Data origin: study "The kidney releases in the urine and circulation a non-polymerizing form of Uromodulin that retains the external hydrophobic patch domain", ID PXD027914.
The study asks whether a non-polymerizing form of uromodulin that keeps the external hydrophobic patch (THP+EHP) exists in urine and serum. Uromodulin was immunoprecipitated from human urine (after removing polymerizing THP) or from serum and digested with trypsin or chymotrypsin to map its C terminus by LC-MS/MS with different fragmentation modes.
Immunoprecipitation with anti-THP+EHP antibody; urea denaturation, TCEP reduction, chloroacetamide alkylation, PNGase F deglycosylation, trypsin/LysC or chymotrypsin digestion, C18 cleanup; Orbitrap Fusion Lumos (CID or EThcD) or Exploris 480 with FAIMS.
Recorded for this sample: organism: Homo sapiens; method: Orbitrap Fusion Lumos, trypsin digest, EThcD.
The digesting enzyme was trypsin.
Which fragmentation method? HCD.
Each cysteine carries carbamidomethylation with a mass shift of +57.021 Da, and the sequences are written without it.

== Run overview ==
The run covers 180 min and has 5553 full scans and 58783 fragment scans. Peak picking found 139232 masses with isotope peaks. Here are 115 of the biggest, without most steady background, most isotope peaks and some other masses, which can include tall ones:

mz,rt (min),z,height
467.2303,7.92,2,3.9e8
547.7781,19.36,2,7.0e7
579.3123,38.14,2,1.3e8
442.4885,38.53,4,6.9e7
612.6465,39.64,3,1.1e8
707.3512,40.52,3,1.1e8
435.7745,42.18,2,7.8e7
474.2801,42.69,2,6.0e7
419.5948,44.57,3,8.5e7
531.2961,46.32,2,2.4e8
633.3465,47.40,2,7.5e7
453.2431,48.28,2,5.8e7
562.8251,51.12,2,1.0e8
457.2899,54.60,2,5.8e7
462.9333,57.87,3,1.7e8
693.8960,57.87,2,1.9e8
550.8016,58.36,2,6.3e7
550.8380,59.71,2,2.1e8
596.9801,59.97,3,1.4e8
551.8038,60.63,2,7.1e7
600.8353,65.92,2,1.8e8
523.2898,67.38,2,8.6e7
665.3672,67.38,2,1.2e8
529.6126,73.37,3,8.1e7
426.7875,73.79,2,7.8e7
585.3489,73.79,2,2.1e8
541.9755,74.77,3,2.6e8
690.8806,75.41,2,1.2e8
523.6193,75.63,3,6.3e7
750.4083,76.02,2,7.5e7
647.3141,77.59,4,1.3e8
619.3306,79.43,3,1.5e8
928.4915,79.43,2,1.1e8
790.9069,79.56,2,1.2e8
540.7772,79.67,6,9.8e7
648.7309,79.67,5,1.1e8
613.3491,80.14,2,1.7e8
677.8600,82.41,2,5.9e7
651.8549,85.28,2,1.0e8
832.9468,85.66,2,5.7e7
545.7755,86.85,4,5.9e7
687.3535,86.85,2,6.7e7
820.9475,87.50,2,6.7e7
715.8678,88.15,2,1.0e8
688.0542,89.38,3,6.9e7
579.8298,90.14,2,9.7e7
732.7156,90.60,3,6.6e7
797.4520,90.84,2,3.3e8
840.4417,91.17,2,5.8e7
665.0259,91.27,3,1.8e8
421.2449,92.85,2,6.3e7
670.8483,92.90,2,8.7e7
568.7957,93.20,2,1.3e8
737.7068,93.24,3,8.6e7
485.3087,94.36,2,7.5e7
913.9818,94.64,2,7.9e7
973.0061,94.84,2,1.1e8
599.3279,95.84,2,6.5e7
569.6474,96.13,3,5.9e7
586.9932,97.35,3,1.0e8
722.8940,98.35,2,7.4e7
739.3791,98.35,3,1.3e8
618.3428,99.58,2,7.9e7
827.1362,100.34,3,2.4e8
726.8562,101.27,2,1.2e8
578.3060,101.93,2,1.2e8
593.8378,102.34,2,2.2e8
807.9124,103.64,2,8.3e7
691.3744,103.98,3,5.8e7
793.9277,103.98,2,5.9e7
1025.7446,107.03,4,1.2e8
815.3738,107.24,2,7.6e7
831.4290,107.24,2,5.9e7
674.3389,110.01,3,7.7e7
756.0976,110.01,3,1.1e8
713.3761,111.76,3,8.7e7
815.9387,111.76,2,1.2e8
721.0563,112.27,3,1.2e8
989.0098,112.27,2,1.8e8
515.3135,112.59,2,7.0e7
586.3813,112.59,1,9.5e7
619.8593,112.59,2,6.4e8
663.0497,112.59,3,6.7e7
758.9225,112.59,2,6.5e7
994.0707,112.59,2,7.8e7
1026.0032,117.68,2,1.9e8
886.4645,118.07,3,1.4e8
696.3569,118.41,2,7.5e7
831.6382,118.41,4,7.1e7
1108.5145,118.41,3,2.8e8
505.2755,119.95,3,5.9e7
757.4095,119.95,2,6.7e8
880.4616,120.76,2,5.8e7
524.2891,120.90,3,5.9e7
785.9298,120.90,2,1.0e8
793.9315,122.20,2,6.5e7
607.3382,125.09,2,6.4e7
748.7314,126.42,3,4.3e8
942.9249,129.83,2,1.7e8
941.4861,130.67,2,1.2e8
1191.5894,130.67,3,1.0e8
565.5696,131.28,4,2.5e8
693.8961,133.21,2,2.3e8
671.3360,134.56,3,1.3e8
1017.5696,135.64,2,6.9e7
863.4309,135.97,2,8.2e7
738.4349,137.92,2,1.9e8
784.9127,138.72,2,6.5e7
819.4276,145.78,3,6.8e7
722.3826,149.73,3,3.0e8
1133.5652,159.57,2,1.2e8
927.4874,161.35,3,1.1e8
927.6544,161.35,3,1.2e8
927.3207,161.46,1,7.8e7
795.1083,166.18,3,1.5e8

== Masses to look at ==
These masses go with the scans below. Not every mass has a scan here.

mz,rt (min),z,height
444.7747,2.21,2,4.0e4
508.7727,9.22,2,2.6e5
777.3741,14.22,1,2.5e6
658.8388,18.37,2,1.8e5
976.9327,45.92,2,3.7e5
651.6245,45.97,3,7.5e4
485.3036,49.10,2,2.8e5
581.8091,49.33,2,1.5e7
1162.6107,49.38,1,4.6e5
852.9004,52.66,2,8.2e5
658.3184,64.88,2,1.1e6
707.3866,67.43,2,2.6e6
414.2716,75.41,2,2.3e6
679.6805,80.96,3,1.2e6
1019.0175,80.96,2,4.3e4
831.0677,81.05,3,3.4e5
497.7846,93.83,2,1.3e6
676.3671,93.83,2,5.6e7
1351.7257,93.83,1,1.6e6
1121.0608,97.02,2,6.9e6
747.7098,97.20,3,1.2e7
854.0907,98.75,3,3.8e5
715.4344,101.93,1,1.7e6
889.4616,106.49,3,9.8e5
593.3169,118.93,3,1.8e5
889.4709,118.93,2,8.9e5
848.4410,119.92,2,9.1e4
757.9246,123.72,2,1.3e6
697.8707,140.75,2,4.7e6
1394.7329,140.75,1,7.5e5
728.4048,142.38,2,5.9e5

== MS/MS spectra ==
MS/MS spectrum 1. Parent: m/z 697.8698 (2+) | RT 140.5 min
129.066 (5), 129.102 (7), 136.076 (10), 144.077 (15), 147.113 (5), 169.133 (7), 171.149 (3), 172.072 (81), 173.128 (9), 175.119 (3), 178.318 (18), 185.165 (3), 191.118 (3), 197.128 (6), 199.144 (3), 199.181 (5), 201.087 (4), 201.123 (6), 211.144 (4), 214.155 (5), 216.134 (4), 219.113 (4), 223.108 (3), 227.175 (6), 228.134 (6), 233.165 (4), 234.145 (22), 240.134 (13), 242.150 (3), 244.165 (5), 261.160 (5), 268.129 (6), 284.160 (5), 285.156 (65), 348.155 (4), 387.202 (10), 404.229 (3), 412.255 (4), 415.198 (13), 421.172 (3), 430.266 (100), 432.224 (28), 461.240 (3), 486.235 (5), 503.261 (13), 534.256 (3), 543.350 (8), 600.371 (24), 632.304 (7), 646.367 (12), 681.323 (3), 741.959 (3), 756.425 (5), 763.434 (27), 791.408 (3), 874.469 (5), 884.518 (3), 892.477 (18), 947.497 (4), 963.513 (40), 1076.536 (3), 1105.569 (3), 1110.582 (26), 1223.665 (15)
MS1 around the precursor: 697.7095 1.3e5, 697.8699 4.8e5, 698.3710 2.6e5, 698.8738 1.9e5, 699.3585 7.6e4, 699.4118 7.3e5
Peaks accounted for:
147.113,y1+ +K
234.145,y2+ +S
430.266,y4+ +PV
543.350,y5+ +L
600.371,y6+ +G
763.434,y7+ +Y
892.477,y8+ +E
963.513,y9+ +A
1110.582,y10+ +F
1223.665,y11+ +L
172.072,b1+ +[Carbamyl]-Q
285.156,b2+ +L
432.224,b3+ +F
503.261,b4+ +A
632.304,b5+ +E
129.102,y1-H2O+
216.134,y2-H2O+
412.255,y4-H2O+
874.469,y8-H2O+
268.129,b2-NH3+
415.198,b3-NH3+
486.235,b4-NH3+
144.077,a1+
404.229,a3+
169.133,int(PV-CO)
191.118,int(FA-CO)
197.128,int(PV)
201.087,int(AE)
211.144,int(LP)
219.113,int(FA)
233.165,int(LF-CO)
261.160,int(LF)
284.160,int(PVS)
348.155,int(FAE)
421.172,int(AEYG)
461.240,int(LFAE)
136.076,imm(Y)
Match: [Carbamyl]-QLFAEYGLPVSK
Match probability: 90%
Alternative assignments: none

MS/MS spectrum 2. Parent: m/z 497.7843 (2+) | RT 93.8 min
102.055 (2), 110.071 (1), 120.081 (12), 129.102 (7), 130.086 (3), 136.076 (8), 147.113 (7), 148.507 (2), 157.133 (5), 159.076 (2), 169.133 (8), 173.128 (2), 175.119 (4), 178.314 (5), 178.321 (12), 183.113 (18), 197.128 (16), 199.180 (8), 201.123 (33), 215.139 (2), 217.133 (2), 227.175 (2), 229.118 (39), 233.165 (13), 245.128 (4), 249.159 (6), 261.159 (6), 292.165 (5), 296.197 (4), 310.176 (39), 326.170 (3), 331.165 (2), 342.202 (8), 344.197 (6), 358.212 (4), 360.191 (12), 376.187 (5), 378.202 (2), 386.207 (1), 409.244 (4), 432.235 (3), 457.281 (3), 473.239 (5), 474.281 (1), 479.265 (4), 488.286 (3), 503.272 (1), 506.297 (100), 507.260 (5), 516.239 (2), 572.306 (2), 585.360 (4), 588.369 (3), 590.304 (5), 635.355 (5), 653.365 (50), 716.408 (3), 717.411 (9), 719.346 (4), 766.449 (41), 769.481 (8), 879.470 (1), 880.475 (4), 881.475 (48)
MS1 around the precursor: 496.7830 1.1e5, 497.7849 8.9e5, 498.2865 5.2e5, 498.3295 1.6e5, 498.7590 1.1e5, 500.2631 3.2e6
Peaks accounted for:
147.113,y1+ +K
310.176,y2+ +Y
409.244,y3+ +V
506.297,y4+ +P
653.365,y5+ +F
766.449,y6+ +I
881.475,y7+ +D
229.118,b2+ +LD
342.202,b3+ +I
129.102,y1-H2O+
130.086,y1-NH3+
292.165,y2-H2O+
488.286,y4-H2O+
432.235,y7-H2O++
201.123,a2+
169.133,int(PV-CO)
197.128,int(PV)
217.133,int(FP-CO)
233.165,int(IF-CO)
245.128,int(FP)
261.159,int(IF)
344.197,int(FPV)
358.212,int(IFP)
360.191,int(PVY)
376.187,int(DIF)
457.281,int(IFPV)
473.239,int(DIFP)
507.260,int(FPVY)
120.081,imm(F)
136.076,imm(Y)
Match: LDIFPVYK
Match probability: 99%
Alternative assignments: none

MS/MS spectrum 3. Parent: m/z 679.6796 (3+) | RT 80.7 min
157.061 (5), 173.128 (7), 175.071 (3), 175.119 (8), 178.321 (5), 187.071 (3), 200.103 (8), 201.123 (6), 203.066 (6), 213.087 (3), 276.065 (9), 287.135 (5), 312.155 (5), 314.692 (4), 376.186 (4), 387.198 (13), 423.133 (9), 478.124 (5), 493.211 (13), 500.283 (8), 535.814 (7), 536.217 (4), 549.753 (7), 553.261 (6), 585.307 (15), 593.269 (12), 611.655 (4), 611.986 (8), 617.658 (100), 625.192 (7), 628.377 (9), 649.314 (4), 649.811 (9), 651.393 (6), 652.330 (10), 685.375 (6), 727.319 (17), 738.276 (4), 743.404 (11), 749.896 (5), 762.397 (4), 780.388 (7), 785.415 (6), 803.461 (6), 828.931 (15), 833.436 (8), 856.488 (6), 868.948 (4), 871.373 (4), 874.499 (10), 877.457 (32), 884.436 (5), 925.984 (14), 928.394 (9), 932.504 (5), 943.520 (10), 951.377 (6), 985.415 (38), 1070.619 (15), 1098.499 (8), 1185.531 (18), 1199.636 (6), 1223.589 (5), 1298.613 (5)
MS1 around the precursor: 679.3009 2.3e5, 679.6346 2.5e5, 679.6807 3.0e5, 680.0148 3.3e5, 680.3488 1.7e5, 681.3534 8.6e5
Peaks accounted for:
175.119,y1+ +R
387.198,y3+ +PD
500.283,y4+ +L
628.377,y5+ +K
314.692,y5++
743.404,y6+ +D
856.488,y7+ +L
943.520,y8+ +S
1199.636,y10+ +QQ
685.375,y12++ +AV
749.896,y13++ +E
785.415,y14++ +A
828.931,y15++ +S
877.457,y16++ +P
585.307,y16+++
925.984,y17++ +P
617.658,y17+++
187.071,b2+ +AD
868.948,y16-NH3++
553.261,int(PPSAEA)
Match: ADPPSAEAVQQSLDKLPDR
Match probability: 99%
Alternative assignments: none

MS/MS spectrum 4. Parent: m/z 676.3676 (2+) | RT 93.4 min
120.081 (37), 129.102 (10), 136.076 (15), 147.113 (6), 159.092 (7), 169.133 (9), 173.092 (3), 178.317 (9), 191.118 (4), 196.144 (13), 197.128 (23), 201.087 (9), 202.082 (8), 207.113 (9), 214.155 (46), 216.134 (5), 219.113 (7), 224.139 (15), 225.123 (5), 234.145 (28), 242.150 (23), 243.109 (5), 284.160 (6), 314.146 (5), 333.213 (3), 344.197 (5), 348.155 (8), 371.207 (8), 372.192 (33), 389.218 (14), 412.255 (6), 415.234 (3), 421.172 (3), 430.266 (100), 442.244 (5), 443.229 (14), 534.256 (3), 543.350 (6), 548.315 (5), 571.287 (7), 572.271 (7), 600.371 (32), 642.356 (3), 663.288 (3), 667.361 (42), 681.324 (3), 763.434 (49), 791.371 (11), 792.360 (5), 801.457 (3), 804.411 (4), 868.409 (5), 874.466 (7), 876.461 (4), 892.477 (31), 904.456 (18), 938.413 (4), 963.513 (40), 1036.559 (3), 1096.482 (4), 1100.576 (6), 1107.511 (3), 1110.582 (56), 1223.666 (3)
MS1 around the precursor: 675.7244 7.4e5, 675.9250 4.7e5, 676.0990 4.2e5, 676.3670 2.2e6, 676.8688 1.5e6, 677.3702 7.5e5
Compared with scan 1, the neutral mass is about 43.00 Da lighter. The peaks in common include that scan's y4+, y5+, y6+, y7+, y8+, y9+, y10+ and y11+. Moved by the same mass: scan 1's b2+ to 242.150, b3+ to 389.218.
Peaks accounted for:
147.113,y1+ +K
234.145,y2+ +S
333.213,y3+ +V
430.266,y4+ +P
543.350,y5+ +L
600.371,y6+ +G
763.434,y7+ +Y
892.477,y8+ +E
963.513,y9+ +A
1110.582,y10+ +F
1223.666,y11+ +L
242.150,b2+ +QL
389.218,b3+ +F
129.102,y1-H2O+
216.134,y2-H2O+
412.255,y4-H2O+
874.466,y8-H2O+
224.139,b2-H2O+
225.123,b2-NH3+
371.207,b3-H2O+
372.192,b3-NH3+
442.244,b4-H2O+
443.229,b4-NH3+
571.287,b5-H2O+
572.271,b5-NH3+
791.371,b7-H2O+
792.360,b7-NH3+
904.456,b8-H2O+
1100.576,b10-H2O+
214.155,a2+
667.361,prec-H2O++
169.133,int(PV-CO)
173.092,int(AE-CO)
191.118,int(FA-CO)
197.128,int(PV)
201.087,int(AE)
219.113,int(FA)
284.160,int(PVS)
348.155,int(FAE)
421.172,int(AEYG)
120.081,imm(F)
136.076,imm(Y)
Match: QLFAEYGLPVSK
Match probability: 99%
Alternative assignments: none

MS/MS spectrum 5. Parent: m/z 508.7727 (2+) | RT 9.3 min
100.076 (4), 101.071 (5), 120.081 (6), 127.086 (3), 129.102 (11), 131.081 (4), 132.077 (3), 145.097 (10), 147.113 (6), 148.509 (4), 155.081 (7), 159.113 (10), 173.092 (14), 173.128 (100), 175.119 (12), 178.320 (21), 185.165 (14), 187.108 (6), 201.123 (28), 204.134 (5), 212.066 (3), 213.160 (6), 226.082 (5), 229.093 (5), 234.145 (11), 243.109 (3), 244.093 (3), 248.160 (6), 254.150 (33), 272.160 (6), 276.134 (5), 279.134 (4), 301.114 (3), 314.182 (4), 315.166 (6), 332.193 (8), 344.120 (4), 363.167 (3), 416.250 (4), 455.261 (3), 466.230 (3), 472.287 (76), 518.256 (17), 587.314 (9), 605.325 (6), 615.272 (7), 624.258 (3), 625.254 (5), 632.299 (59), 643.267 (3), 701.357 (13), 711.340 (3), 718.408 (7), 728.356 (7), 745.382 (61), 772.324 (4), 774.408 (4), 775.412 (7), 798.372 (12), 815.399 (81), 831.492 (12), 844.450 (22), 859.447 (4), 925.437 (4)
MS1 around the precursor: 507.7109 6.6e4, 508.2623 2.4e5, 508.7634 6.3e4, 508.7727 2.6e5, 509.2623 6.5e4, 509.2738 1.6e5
Peaks accounted for:
147.113,y1+ +K
204.134,y2+ +G
332.193,y3+ +Q
518.256,y5+ +GE
632.299,y6+ +N
745.382,y7+ +I
844.450,y8+ +V
173.092,b2+ +AT
272.160,b3+ +V
129.102,y1-H2O+
187.108,y2-NH3+
314.182,y3-H2O+
315.166,y3-NH3+
615.272,y6-NH3+
728.356,y7-NH3+
155.081,b2-H2O+
254.150,b3-H2O+
145.097,a2+
301.114,int(NGE)
101.071,imm(Q)
Match: ATVINGEQGK
Match probability: 99%
Alternative assignments: none
Probably co-isolated: TVNNDPTVR [z=2] - y1+ 175.119, b2+ 201.123, y4+ 472.287, y5+ 587.314, y6+ 701.357, y7+ 815.399

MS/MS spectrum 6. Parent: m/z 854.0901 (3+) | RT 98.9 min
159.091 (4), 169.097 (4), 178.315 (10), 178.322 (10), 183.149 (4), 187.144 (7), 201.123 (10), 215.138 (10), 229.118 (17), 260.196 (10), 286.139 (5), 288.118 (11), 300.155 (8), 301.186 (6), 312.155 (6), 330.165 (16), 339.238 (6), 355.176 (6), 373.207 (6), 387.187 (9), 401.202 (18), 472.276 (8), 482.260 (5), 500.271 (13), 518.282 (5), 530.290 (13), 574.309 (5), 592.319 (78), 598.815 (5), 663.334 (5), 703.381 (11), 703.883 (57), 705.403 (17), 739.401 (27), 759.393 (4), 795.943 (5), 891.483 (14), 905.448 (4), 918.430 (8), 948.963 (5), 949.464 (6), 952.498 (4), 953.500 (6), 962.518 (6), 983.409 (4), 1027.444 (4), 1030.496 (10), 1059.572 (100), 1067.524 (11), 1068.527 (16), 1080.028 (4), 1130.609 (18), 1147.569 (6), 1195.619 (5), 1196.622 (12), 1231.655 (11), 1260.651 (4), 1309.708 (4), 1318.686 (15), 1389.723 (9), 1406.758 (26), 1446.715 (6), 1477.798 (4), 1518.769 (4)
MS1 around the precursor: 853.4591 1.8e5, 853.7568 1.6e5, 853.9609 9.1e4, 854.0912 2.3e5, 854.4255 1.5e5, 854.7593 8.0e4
Peaks accounted for:
301.186,y3+ +GPK
592.319,y6+ +PGH
705.403,y7+ +I
891.483,y8+ +W
962.518,y9+ +A
1059.572,y10+ +P
530.290,y10++
1130.609,y11+ +A
1231.655,y12+ +T
1318.686,y13+ +S
1389.723,y14+ +A
1518.769,y15+ +E
905.448,y18++ +YGA
948.963,y19++ +S
1030.496,y20++ +Y
1080.028,y21++ +V
215.138,b2+ +LT
330.165,b3+ +D
401.202,b4+ +A
500.271,b5+ +V
663.334,b6+ +Y
312.155,b3-H2O+
482.260,b5-H2O+
187.144,a2+
373.207,a4+
472.276,a5+
169.097,int(AP)
286.139,int(DAV)
288.118,int(TDA)
355.176,int(PAW)
387.187,int(TDAV)
159.091,imm(W)
949.464,y19++ iso1
Match: LTDAVYSYGAEASTAPAWIPGHGPK with an M+1 precursor
Match probability: 99%
Alternative assignments: none

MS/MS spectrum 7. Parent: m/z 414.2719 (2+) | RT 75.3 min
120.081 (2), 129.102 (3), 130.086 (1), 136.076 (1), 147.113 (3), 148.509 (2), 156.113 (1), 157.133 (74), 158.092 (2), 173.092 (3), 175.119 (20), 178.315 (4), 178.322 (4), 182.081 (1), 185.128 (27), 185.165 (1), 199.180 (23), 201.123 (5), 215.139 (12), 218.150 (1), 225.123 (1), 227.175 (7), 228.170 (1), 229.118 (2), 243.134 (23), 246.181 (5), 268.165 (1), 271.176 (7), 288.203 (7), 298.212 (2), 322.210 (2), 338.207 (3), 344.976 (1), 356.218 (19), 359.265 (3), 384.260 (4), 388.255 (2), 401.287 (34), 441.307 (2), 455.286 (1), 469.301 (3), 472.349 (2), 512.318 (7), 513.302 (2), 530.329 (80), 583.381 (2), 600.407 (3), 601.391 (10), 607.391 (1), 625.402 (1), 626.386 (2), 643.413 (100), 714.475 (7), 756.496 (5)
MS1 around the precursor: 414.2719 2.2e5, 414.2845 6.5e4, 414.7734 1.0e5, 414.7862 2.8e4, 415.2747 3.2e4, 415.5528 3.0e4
Peaks accounted for:
175.119,y1+ +R
288.203,y2+ +I
401.287,y3+ +L
530.329,y4+ +E
643.413,y5+ +I
322.210,y5++
756.496,y6+ +L
185.128,b2+ +AL
298.212,b3+ +I
158.092,y1-NH3+
271.176,y2-NH3+
384.260,y3-NH3+
512.318,y4-H2O+
513.302,y4-NH3+
625.402,y5-H2O+
626.386,y5-NH3+
157.133,a2+
199.180,int(LI-CO)
215.139,int(IE-CO)
225.123,int(IE-H2O)
227.175,int(LI)
243.134,int(IE)
338.207,int(LIE-H2O)
356.218,int(LIE)
469.301,int(LIEL)
Match: ALIELIR
Match probability: 70%
Alternative assignments: none

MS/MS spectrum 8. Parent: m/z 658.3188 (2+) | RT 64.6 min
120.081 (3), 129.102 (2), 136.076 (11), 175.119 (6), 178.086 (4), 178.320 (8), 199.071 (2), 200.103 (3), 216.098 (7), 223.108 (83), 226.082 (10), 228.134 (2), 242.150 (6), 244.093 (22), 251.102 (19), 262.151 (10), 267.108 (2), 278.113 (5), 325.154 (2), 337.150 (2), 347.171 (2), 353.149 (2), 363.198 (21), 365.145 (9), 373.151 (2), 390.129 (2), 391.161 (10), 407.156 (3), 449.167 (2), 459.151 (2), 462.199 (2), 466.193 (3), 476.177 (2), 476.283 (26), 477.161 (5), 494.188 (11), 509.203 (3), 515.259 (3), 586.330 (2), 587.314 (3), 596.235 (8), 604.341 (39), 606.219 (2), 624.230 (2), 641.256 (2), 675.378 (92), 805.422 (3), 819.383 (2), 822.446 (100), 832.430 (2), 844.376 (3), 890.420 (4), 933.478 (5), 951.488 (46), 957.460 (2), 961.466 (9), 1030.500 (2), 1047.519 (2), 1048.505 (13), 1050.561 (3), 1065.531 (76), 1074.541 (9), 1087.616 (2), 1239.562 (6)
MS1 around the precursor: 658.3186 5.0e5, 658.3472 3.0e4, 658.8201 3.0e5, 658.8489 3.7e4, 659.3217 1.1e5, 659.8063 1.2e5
Peaks accounted for:
175.119,y1+ +R
262.151,y2+ +S
363.198,y3+ +T
476.283,y4+ +L
604.341,y5+ +Q
675.378,y6+ +A
822.446,y7+ +F
951.488,y8+ +E
1065.531,y9+ +N
251.102,b2+ +SY
365.145,b3+ +N
494.188,b4+ +E
641.256,b5+ +F
586.330,y5-H2O+
587.314,y5-NH3+
805.422,y7-NH3+
933.478,y8-H2O+
1047.519,y9-H2O+
1048.505,y9-NH3+
476.177,b4-H2O+
477.161,b4-NH3+
624.230,b5-NH3+
223.108,a2+
337.150,a3+
466.193,a4+
200.103,int(AQ)
216.098,int(NE-CO)
226.082,int(NE-H2O)
242.150,int(QL)
244.093,int(NE)
278.113,int(YN)
347.171,int(FAQ)
373.151,int(NEF-H2O)
391.161,int(NEF)
407.156,int(YNE)
462.199,int(NEFA)
120.081,imm(F)
136.076,imm(Y)
Match: SYNEFAQLTSR
Match probability: 99%
Alternative assignments: none

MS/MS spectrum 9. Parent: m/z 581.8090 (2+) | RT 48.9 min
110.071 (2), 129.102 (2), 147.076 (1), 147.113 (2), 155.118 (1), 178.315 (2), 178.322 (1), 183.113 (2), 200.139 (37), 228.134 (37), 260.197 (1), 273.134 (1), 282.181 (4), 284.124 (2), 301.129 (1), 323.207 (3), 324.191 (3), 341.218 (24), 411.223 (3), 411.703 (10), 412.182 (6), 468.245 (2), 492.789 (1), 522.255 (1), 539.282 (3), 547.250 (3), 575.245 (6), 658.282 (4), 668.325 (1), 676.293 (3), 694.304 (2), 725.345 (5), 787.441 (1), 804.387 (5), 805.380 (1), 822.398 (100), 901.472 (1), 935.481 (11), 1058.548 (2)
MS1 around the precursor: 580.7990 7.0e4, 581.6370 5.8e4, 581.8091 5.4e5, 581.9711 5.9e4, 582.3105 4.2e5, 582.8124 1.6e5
Peaks accounted for:
147.113,y1+ +K
411.223,y3+ +YT
539.282,y4+ +Q
668.325,y5+ +E
725.345,y6+ +G
822.398,y7+ +P
411.703,y7++
935.481,y8+ +I
468.245,y8++
228.134,b2+ +NL
341.218,b3+ +I
129.102,y1-H2O+
522.255,y4-NH3+
804.387,y7-H2O+
323.207,b3-H2O+
324.191,b3-NH3+
200.139,a2+
284.124,int(PGE)
412.182,int(PGEQ)
575.245,int(PGEQY)
676.293,int(PGEQYT)
Match: NLIPGEQYTK
Match probability: 99%
Alternative assignments: none

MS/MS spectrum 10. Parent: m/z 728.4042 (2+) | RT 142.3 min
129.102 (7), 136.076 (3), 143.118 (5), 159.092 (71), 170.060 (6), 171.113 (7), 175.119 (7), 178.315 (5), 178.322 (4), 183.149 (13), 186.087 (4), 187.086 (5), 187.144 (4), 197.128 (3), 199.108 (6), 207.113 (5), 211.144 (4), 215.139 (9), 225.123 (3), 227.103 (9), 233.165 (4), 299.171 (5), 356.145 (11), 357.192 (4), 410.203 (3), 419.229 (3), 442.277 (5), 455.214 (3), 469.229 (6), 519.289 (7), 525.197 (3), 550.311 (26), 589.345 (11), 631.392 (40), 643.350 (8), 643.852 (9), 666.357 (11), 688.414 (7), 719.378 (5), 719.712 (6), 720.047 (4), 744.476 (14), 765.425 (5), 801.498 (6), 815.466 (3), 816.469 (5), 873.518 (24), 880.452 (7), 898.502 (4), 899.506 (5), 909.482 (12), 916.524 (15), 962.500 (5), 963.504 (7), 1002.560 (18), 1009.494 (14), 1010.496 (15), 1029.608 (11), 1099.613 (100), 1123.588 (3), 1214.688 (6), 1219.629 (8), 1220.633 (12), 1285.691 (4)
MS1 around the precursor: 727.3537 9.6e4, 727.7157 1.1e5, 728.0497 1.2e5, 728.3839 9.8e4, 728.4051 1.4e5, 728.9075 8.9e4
Peaks accounted for:
175.119,y1+ +R
631.392,y5+
744.476,y6+ +L
873.518,y7+ +E
1002.560,y8+ +E
1099.613,y9+ +P
550.311,y9++
1285.691,y10+ +W
643.350,y10++
171.113,b2+ +AV
357.192,b3+ +W
143.118,a2+
183.149,int(LP-CO)
199.108,int(PE-CO)
211.144,int(LP)
227.103,int(PE)
356.145,int(PEE)
469.229,int(PEEL)
159.092,imm(W)
643.852,y10++ iso1
Match: AVWPEELPLFVR
Match probability: 99%
Alternative assignments: none
Probably co-isolated: ELGQLDLVFGPLR [z=2] - y4+ 442.277, y5+ 589.345, y6+ 688.414, y7+ 801.498, y8+ 916.524, y9+ 1029.608, y11+ 1214.688

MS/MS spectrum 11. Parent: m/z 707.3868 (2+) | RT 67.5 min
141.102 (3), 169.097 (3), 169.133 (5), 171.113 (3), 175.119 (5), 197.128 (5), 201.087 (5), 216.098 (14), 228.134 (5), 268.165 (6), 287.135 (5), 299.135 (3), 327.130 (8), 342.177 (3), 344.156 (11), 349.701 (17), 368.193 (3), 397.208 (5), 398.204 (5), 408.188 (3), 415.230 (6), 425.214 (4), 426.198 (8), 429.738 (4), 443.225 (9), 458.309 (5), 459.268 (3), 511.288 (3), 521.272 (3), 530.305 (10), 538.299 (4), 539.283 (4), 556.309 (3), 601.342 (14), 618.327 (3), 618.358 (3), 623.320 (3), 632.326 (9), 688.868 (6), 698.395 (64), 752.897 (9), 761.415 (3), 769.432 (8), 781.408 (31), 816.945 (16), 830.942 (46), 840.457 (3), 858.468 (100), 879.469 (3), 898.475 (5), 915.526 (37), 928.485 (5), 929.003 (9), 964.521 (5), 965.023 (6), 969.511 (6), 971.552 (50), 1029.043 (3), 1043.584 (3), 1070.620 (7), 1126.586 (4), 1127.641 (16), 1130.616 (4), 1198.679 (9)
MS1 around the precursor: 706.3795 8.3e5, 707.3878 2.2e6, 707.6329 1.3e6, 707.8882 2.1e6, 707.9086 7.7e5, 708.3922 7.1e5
Peaks accounted for:
175.119,y1+ +R
458.309,y4+ +VIA
761.415,y7+ +TSD
858.468,y8+ +P
429.738,y8++
971.552,y9+ +L
1070.620,y10+ +V
1127.641,y11+ +G
1198.679,y12+ +A
216.098,b2+ +TN
287.135,b3+ +A
344.156,b4+ +G
443.225,b5+ +V
556.309,b6+ +L
840.457,y8-H2O+
327.130,b4-NH3+
425.214,b5-H2O+
426.198,b5-NH3+
538.299,b6-H2O+
539.283,b6-NH3+
415.230,a5+
228.134,int(AGV)
342.177,int(NAGV)
Match: TNAGVLPTSDVIAR
Match probability: 99%
Alternative assignments: none

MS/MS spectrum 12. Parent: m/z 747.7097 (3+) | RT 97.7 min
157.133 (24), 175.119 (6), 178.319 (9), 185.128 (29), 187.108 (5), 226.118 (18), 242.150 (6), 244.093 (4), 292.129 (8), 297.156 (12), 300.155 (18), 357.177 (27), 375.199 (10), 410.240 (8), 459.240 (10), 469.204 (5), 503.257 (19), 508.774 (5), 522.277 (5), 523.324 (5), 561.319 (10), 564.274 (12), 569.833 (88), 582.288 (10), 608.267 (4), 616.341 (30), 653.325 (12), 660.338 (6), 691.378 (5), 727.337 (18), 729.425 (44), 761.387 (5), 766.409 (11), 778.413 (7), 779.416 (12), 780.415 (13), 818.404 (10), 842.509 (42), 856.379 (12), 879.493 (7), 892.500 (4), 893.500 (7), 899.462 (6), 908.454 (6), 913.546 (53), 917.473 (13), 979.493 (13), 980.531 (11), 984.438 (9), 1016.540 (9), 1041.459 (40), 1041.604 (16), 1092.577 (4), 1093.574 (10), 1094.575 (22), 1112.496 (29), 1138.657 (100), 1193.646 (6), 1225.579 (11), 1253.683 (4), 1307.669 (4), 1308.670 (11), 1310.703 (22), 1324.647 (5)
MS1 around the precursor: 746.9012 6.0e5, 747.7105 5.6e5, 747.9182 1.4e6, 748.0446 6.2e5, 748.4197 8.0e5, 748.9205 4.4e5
Peaks accounted for:
175.119,y1+ +R
564.274,y6+
727.337,y7+ +Y
856.379,y8+ +E
984.438,y9+ +Q
1041.459,y10+ +G
1112.496,y11+ +A
1225.579,y12+ +I
1324.647,y13+ +V
292.129,b2+ +YQ
608.267,b6+
818.404,b8+ +PL
917.473,b9+ +V
1016.540,b10+ +V
899.462,b9-H2O+
Match: YQASGTPLVVIAGQEYGTGSSR
Match probability: 99%
Alternative assignments: none
Probably co-isolated: LAGDPQALLLQAER [z=2] - b2+ 185.128, b3+ 242.150, b4+ 357.177, y3+ 375.199, y4+ 503.257, b6+ 582.288, y5+ 616.341, b7+ 653.325, y6+ 729.425, b8+ 766.409, y7+ 842.509, b9+ 879.493, y8+ 913.546, y9+ 1041.604, y10+ 1138.657, y11+ 1253.683, y12+ 1310.703

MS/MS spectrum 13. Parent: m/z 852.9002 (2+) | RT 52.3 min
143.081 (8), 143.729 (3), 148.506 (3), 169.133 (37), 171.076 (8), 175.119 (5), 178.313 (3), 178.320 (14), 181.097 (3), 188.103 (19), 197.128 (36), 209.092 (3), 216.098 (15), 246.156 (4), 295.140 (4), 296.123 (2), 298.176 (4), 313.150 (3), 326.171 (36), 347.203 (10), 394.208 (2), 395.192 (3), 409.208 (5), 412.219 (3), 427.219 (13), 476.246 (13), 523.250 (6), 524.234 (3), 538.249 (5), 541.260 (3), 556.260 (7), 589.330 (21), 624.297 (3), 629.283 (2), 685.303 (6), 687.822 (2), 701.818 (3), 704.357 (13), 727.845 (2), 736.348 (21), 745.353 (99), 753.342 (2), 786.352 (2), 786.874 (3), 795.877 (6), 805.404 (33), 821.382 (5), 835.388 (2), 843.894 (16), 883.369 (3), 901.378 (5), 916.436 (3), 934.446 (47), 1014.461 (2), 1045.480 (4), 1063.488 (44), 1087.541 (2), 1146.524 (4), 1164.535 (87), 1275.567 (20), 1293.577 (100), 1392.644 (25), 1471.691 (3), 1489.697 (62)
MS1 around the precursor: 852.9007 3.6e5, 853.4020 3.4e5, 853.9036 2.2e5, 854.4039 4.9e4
Peaks accounted for:
175.119,y1+ +R
246.156,y2+ +A
347.203,y3+ +T
476.246,y4+ +E
589.330,y5+ +I
704.357,y6+ +D
805.404,y7+ +T
934.446,y8+ +E
1063.488,y9+ +E
1164.535,y10+ +T
1293.577,y11+ +E
1392.644,y12+ +V
1489.697,y13+ +P
745.353,y13++
795.877,y14++ +T
216.098,b2+ +NT
313.150,b3+ +P
412.219,b4+ +V
541.260,b5+ +E
916.436,y8-H2O+
1045.480,y9-H2O+
1146.524,y10-H2O+
1275.567,y11-H2O+
687.822,y12-H2O++
1471.691,y13-H2O+
736.348,y13-H2O++
786.874,y14-H2O++
295.140,b3-H2O+
296.123,b3-NH3+
394.208,b4-H2O+
395.192,b4-NH3+
523.250,b5-H2O+
524.234,b5-NH3+
624.297,b6-H2O+
753.342,b7-H2O+
883.369,b8-NH3+
188.103,a2+
843.894,prec-H2O++
169.133,int(PV-CO)
197.128,int(PV)
298.176,int(TPV)
326.171,int(PVE)
427.219,int(TPVE)
556.260,int(PVETE)
685.303,int(PVETEE)
Match: NTPVETEETDIETAR
Match probability: 99%
Alternative assignments: none

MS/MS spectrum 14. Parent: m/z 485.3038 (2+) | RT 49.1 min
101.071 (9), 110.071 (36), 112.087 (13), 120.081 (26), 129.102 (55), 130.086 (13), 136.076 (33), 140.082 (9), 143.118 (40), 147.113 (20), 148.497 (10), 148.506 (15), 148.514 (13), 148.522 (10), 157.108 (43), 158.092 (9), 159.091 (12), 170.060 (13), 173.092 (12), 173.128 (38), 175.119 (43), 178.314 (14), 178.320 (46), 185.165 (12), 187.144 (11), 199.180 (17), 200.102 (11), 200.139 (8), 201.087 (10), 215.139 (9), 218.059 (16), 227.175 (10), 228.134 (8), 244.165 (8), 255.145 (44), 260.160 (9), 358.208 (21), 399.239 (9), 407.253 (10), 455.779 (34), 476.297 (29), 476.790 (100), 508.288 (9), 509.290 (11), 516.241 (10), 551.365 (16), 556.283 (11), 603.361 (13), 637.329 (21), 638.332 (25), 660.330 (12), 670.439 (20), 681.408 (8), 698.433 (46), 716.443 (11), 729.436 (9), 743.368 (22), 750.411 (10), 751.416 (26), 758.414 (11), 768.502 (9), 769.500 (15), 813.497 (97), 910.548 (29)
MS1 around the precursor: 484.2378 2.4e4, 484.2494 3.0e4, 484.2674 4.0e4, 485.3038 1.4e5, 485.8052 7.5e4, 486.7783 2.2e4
Peaks accounted for:
175.119,y1+ +R
603.361,y5+
716.443,y6+ +L
813.497,y7+ +P
407.253,y7++
551.365,b5+
698.433,b6+ +F
157.108,y1-H2O+
158.092,y1-NH3+
255.145,y2-NH3+
681.408,b6-NH3+
670.439,a6+
476.297,prec-H2O++
476.790,prec-NH3++
112.087,imm(R-NH3)
120.081,imm(F)
Match: RPLLAFPR
Match probability: 99%
Alternative assignments: none

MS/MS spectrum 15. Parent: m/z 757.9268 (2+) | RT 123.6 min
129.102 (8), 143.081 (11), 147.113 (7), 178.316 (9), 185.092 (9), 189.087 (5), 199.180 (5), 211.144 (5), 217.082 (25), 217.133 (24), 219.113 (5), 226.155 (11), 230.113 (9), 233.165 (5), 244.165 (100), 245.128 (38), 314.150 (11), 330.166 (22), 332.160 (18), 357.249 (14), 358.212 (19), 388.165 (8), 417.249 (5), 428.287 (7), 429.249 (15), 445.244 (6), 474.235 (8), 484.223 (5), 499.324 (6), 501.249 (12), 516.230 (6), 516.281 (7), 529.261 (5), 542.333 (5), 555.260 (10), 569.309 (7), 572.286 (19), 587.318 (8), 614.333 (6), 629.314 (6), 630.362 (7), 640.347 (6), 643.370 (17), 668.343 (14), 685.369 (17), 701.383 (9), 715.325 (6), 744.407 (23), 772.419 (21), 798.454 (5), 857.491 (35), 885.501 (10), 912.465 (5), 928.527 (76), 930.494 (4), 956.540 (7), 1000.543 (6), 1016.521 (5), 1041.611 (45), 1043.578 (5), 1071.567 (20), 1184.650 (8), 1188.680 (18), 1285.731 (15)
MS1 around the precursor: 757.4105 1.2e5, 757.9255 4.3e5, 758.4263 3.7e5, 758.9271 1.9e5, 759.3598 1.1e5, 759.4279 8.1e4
Peaks accounted for:
147.113,y1+ +K
244.165,y2+ +P
357.249,y3+ +I
428.287,y4+ +A
499.324,y5+ +A
630.362,y6+ +M
744.407,y7+ +N
857.491,y8+ +L
429.249,y8++
928.527,y9+ +A
1041.611,y10+ +I
1188.680,y11+ +F
1285.731,y12+ +P
643.370,y12++
143.081,b2+ +AA
230.113,b3+ +S
474.235,b5+ +PF
587.318,b6+ +I
1016.521,b10+
129.102,y1-H2O+
226.155,y2-H2O+
569.309,b6-H2O+
640.347,b7-H2O+
185.092,int(SP)
211.144,int(IP)
217.133,int(PF-CO)
245.128,int(PF)
314.150,int(SPF-H2O)
332.160,int(SPF)
358.212,int(PFI)
388.165,int(NMAA)
445.244,int(SPFI)
542.333,int(PFIAL)
Match: AASPFIALNMAAIPK
Match probability: 99%
Alternative assignments: none

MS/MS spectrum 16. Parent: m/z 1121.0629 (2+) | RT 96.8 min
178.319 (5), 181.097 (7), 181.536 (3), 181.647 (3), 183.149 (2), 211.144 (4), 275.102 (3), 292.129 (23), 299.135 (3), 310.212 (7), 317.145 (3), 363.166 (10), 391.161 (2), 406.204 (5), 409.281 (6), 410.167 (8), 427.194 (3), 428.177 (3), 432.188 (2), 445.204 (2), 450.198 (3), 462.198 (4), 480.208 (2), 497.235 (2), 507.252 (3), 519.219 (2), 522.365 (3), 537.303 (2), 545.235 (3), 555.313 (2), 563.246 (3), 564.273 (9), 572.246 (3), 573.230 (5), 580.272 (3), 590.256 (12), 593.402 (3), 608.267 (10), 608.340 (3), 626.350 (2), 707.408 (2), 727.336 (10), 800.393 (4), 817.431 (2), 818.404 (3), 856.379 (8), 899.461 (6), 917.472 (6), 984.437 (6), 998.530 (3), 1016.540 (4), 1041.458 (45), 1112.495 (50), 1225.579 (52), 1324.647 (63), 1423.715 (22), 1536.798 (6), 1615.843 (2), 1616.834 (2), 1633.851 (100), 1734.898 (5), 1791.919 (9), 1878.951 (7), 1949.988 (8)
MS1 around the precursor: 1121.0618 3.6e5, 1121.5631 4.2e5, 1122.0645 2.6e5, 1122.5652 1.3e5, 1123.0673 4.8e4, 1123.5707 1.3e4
Same neutral mass as scan 12, at another charge. Shared peaks include scan 12's y6+, y7+, y8+, y9+, y10+, y11+, y12+ and y13+.
Peaks accounted for:
406.204,y4+
507.252,y5+ +T
564.273,y6+ +G
727.336,y7+ +Y
856.379,y8+ +E
984.437,y9+ +Q
1041.458,y10+ +G
1112.495,y11+ +A
1225.579,y12+ +I
1324.647,y13+ +V
1423.715,y14+ +V
1536.798,y15+ +L
1633.851,y16+ +P
817.431,y16++
1791.919,y18+ +GT
1878.951,y19+ +S
1949.988,y20+ +A
292.129,b2+ +YQ
363.166,b3+ +A
450.198,b4+ +S
608.267,b6+ +GT
818.404,b8+ +PL
917.472,b9+ +V
1016.540,b10+ +V
1615.843,y16-H2O+
1616.834,y16-NH3+
275.102,b2-NH3+
432.188,b4-H2O+
590.256,b6-H2O+
800.393,b8-H2O+
899.461,b9-H2O+
998.530,b10-H2O+
580.272,a6+
183.149,int(PL-CO)
211.144,int(PL)
310.212,int(PLV)
317.145,int(ASGT)
409.281,int(PLVV)
522.365,int(PLVVI)
593.402,int(PLVVIA)
Match: YQASGTPLVVIAGQEYGTGSSR
Match probability: 99%
Alternative assignments: none

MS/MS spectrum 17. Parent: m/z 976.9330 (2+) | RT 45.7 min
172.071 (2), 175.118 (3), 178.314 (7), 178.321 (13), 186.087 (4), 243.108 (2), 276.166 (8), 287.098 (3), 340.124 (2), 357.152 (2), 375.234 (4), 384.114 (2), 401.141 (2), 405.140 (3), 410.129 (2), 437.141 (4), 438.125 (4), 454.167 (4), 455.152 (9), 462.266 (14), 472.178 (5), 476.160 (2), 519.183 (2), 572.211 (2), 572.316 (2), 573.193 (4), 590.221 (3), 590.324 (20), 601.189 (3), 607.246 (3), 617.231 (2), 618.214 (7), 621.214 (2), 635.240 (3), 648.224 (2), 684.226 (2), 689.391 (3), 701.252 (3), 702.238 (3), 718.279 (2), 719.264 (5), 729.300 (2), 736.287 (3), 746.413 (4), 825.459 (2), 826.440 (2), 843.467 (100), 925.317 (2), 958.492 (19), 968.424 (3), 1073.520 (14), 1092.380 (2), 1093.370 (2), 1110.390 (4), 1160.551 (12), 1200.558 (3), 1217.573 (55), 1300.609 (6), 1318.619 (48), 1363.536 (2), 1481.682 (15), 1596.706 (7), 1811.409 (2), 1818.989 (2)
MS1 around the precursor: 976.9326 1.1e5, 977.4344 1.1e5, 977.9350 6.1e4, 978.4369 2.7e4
Peaks accounted for:
175.118,y1+ +R
276.166,y2+ +T
375.234,y3+ +V
462.266,y4+ +S
590.324,y5+ +Q
689.391,y6+ +V
746.413,y7+ +G
843.467,y8+ +P
958.492,y9+ +D
1073.520,y10+ +D
1160.551,y11+ +S
1217.573,y12+ +G
1318.619,y13+ +T
1481.682,y14+ +Y
1596.706,y15+ +D
186.087,b2+ +AN
243.108,b3+ +G
357.152,b4+ +N
472.178,b5+ +D
635.240,b6+ +Y
736.287,b7+ +T
1110.390,b11+
1363.536,b14+ +PGV
572.316,y5-H2O+
825.459,y8-H2O+
826.440,y8-NH3+
1300.609,y13-H2O+
340.124,b4-NH3+
454.167,b5-H2O+
455.152,b5-NH3+
617.231,b6-H2O+
618.214,b6-NH3+
718.279,b7-H2O+
719.264,b7-NH3+
1092.380,b11-H2O+
1093.370,b11-NH3+
607.246,a6+
968.424,prec-NH3++
172.071,int(NG)
287.098,int(GND)
401.141,int(NGND)
Match: ANGNDYTGSDDPGVQSVTR
Match probability: 99%
Alternative assignments: none

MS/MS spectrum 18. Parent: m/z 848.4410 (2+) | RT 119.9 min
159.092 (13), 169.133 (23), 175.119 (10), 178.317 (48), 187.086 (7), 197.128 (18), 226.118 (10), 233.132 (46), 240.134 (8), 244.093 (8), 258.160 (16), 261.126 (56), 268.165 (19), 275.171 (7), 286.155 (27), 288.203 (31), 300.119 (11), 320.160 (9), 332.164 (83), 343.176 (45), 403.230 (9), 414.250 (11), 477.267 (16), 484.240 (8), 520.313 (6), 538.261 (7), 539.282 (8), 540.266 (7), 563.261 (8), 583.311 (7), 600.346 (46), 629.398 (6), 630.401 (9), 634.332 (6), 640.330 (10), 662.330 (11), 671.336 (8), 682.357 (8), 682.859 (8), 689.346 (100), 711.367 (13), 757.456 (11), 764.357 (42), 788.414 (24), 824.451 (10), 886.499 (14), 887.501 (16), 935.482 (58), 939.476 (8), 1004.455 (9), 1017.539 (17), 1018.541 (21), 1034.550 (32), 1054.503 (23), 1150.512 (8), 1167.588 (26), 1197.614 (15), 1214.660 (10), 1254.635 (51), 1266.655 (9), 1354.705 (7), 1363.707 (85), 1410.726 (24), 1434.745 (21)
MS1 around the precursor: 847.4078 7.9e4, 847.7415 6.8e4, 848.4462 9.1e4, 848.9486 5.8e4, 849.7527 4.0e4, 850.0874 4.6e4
Peaks accounted for:
477.267,y5+
689.346,y7+ +PD
788.414,y8+ +V
935.482,y9+ +F
1034.550,y10+ +V
1197.614,y11+ +Y
1254.635,y12+ +G
1410.726,y14+ +GV
286.155,b2+ +VW
343.176,b3+ +G
662.330,b6+ +VGY
671.336,y7-H2O+
258.160,a2+
634.332,a6+
320.160,int(VGY)
159.092,imm(W)
Match: VWGVGYVFVPDGTATK
Match probability: 99%
Alternative assignments: none

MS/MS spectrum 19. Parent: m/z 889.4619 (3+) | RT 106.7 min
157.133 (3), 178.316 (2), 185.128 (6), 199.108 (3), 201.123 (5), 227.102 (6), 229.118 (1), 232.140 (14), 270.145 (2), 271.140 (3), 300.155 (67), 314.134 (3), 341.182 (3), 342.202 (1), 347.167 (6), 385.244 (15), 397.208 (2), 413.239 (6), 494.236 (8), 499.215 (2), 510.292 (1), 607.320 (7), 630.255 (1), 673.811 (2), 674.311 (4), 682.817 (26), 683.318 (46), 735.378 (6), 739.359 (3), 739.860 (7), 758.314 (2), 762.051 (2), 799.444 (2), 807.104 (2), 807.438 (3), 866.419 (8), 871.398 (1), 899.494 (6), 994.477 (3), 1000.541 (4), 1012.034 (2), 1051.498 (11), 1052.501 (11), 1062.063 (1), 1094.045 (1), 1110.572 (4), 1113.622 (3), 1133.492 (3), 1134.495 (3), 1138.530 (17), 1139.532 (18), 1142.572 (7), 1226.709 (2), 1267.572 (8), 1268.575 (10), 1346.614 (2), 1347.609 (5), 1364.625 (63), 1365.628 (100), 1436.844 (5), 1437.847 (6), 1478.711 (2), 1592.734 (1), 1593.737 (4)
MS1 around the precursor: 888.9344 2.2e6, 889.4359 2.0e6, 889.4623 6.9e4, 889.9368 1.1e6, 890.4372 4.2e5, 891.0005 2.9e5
Peaks accounted for:
799.444,y7+
1012.034,y19++
807.104,y23+++
1094.045,b22-H2O++
807.438,y23+++ iso1
Match: DMPVTVAVDSKGESVHITGPAIWQK with an M+1 precursor
Match probability: 50%
Alternative assignments: none

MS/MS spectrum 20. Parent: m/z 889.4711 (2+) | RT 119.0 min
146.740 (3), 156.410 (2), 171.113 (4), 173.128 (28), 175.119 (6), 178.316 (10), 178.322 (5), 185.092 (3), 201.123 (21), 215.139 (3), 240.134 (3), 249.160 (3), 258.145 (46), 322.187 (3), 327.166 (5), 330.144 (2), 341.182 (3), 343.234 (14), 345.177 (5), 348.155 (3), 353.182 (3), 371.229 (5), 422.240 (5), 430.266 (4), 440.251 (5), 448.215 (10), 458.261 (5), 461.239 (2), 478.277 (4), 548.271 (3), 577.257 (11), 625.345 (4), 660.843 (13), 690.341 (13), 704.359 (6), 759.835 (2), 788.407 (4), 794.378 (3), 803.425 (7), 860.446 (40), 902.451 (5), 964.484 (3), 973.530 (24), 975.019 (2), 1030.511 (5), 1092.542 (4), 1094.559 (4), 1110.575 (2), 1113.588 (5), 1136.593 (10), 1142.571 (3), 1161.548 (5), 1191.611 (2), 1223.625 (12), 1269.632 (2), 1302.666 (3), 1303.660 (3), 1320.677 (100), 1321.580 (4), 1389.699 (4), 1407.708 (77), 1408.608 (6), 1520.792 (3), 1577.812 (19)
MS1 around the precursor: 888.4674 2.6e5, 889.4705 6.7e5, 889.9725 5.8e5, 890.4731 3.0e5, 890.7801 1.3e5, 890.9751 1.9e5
Peaks accounted for:
175.119,y1+ +R
448.215,y4+ +SGE
577.257,y5+ +E
690.341,y6+ +I
803.425,y7+ +L
860.446,y8+ +G
973.530,y9+ +L
1136.593,y10+ +Y
1223.625,y11+ +S
1320.677,y12+ +P
660.843,y12++
1407.708,y13+ +S
704.359,y13++
1520.792,y14+ +I
1577.812,y15+ +G
201.123,b2+ +TV
258.145,b3+ +G
371.229,b4+ +I
458.261,b5+ +S
1302.666,y12-H2O+
1303.660,y12-NH3+
1389.699,y13-H2O+
240.134,b3-H2O+
440.251,b5-H2O+
173.128,a2+
343.234,a4+
430.266,a5+
171.113,int(GI)
185.092,int(SP)
330.144,int(PSY-H2O)
348.155,int(PSY)
461.239,int(PSYL)
Match: TVGISPSYLGLIESGER
Match probability: 99%
Alternative assignments: none
Probably co-isolated: ELQSCMQNYFGVFR [z=2] - y2+ 322.187, y4+ 478.277, y5+ 625.345, y6+ 788.407, y7+ 902.451, y8+ 1030.511, y9+ 1161.548, y10+ 1321.580, y11+ 1408.608

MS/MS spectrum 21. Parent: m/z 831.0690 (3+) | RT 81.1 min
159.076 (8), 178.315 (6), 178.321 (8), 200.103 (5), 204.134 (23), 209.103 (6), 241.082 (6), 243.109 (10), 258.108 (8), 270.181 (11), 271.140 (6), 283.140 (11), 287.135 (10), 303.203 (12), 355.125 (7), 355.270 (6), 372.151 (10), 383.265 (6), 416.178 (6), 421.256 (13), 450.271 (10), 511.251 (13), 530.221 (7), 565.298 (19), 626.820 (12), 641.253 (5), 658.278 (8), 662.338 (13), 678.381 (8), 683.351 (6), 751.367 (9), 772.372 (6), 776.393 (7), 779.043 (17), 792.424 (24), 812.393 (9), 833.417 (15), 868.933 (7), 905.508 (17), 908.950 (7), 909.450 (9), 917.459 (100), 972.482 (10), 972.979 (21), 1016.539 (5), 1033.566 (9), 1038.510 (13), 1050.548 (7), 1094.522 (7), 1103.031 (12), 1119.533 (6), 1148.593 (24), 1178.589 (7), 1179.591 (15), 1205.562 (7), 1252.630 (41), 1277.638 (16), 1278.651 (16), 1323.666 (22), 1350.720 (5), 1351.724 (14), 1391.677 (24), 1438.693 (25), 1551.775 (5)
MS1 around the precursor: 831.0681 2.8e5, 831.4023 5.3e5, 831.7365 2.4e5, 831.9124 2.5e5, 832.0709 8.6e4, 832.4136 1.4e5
Peaks accounted for:
421.256,y3+ +VFR
683.351,y5+ +FD
812.393,y6+ +E
1252.630,y10+
626.820,y10++
1323.666,y11+ +A
662.338,y11++
1438.693,y12+ +D
1551.775,y13+ +I
776.393,y13++
833.417,y14++ +N
868.933,y15++ +A
917.459,y16++ +P
1038.510,y18++ +NQ
1103.031,y19++ +E
159.076,b2+ +SA
287.135,b3+ +Q
416.178,b4+ +E
530.221,b5+ +N
658.278,b6+ +Q
908.950,y16-NH3++
972.482,y17-H2O++
972.979,y17-NH3++
1094.522,y19-NH3++
641.253,b6-NH3+
200.103,int(AQ)
243.109,int(NQ)
258.108,int(QE)
283.140,int(PAN)
372.151,int(QEN)
511.251,int(PANID)
909.450,y16-NH3++ iso1
Match: SAQENQPANIDAPTNKEFDVFR
Match probability: 99%
Alternative assignments: none
Probably co-isolated: AAQNEDQLNIDFVGK [z=2] - y2+ 204.134, b3+ 271.140, y3+ 303.203, y4+ 450.271, y5+ 565.298, y6+ 678.381, y7+ 792.424, y8+ 905.508, y9+ 1033.566, y10+ 1148.593, y11+ 1277.638, y12+ 1391.677

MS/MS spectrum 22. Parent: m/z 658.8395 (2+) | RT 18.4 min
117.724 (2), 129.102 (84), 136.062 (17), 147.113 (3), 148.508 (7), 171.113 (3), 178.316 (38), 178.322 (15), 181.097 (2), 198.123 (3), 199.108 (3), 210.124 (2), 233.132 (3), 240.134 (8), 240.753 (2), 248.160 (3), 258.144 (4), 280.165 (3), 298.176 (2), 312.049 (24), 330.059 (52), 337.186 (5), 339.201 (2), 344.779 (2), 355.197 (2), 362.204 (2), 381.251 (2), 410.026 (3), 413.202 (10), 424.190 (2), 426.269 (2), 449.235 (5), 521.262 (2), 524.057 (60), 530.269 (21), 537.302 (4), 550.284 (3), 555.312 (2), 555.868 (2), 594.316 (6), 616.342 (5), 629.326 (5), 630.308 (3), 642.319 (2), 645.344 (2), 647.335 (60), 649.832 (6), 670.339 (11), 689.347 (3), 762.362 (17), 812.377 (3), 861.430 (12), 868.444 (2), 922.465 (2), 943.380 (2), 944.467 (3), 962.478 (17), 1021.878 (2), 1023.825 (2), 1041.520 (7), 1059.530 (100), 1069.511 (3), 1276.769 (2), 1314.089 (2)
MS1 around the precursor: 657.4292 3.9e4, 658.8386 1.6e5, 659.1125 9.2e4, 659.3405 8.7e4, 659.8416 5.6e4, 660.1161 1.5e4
Peaks accounted for:
147.113,y1+ +K
248.160,y2+ +T
362.204,y3+ +N
449.235,y4+ +S
550.284,y5+ +T
647.335,y6+ +P
762.362,y7+ +D
861.430,y8+ +V
962.478,y9+ +T
1059.530,y10+ +P
530.269,y10++
594.316,y11++ +K
258.144,b2+ +[Acetyl]-SK
355.197,b3+ +P
555.312,b5+ +TV
670.339,b6+ +D
868.444,b8+ +PT
1069.511,b10+ +SN
129.102,y1-H2O+
629.326,y6-H2O+
630.308,y6-NH3+
944.467,y9-H2O+
1041.520,y10-H2O+
521.262,y10-H2O++
240.134,b2-H2O+
337.186,b3-H2O+
537.302,b5-H2O+
649.832,prec-H2O++
171.113,int(PT-CO)
181.097,int(PT-H2O)
199.108,int(PT)
280.165,int(PTV-H2O)
298.176,int(PTV)
413.202,int(PTVD)
426.269,int(KPTV)
Match: [Acetyl]-SKPTVDPTSNTK
Match probability: 99%
Alternative assignments: none

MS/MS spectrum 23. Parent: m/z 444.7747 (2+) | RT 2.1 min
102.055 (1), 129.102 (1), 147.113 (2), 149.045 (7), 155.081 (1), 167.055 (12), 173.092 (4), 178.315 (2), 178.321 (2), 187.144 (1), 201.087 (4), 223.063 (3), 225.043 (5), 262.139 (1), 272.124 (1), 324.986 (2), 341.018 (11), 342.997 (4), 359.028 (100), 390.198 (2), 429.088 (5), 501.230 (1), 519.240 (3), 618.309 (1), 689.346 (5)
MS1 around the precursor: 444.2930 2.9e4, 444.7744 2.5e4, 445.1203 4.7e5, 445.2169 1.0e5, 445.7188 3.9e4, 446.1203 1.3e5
Peaks accounted for: nothing assigned
Match: not identified

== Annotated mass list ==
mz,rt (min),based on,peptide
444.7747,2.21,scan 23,unassigned
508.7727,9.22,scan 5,ATVINGEQGK
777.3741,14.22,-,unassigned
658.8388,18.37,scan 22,[Acetyl]-SKPTVDPTSNTK
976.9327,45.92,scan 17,ANGNDYTGSDDPGVQSVTR
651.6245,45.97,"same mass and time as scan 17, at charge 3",ANGNDYTGSDDPGVQSVTR
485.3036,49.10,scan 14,RPLLAFPR
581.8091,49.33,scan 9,NLIPGEQYTK
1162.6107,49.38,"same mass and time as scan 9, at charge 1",NLIPGEQYTK
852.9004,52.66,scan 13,NTPVETEETDIETAR
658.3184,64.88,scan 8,SYNEFAQLTSR
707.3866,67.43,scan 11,TNAGVLPTSDVIAR
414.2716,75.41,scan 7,ALIELIR (uncertain)
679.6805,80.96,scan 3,ADPPSAEAVQQSLDKLPDR
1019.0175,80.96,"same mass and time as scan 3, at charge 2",ADPPSAEAVQQSLDKLPDR
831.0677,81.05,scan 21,SAQENQPANIDAPTNKEFDVFR
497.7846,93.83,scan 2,LDIFPVYK
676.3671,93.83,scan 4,QLFAEYGLPVSK
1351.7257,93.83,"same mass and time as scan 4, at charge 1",QLFAEYGLPVSK
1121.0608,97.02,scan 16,YQASGTPLVVIAGQEYGTGSSR
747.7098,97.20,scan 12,YQASGTPLVVIAGQEYGTGSSR
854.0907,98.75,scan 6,LTDAVYSYGAEASTAPAWIPGHGPK with an M+1 precursor
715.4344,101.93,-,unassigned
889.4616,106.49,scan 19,DMPVTVAVDSKGESVHITGPAIWQK with an M+1 precursor (only a guess)
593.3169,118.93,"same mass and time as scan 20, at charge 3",TVGISPSYLGLIESGER
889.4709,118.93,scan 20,TVGISPSYLGLIESGER
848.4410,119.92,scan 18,VWGVGYVFVPDGTATK
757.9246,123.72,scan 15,AASPFIALNMAAIPK
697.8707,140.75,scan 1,[Carbamyl]-QLFAEYGLPVSK
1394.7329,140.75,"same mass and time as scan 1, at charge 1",[Carbamyl]-QLFAEYGLPVSK
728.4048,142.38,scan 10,AVWPEELPLFVR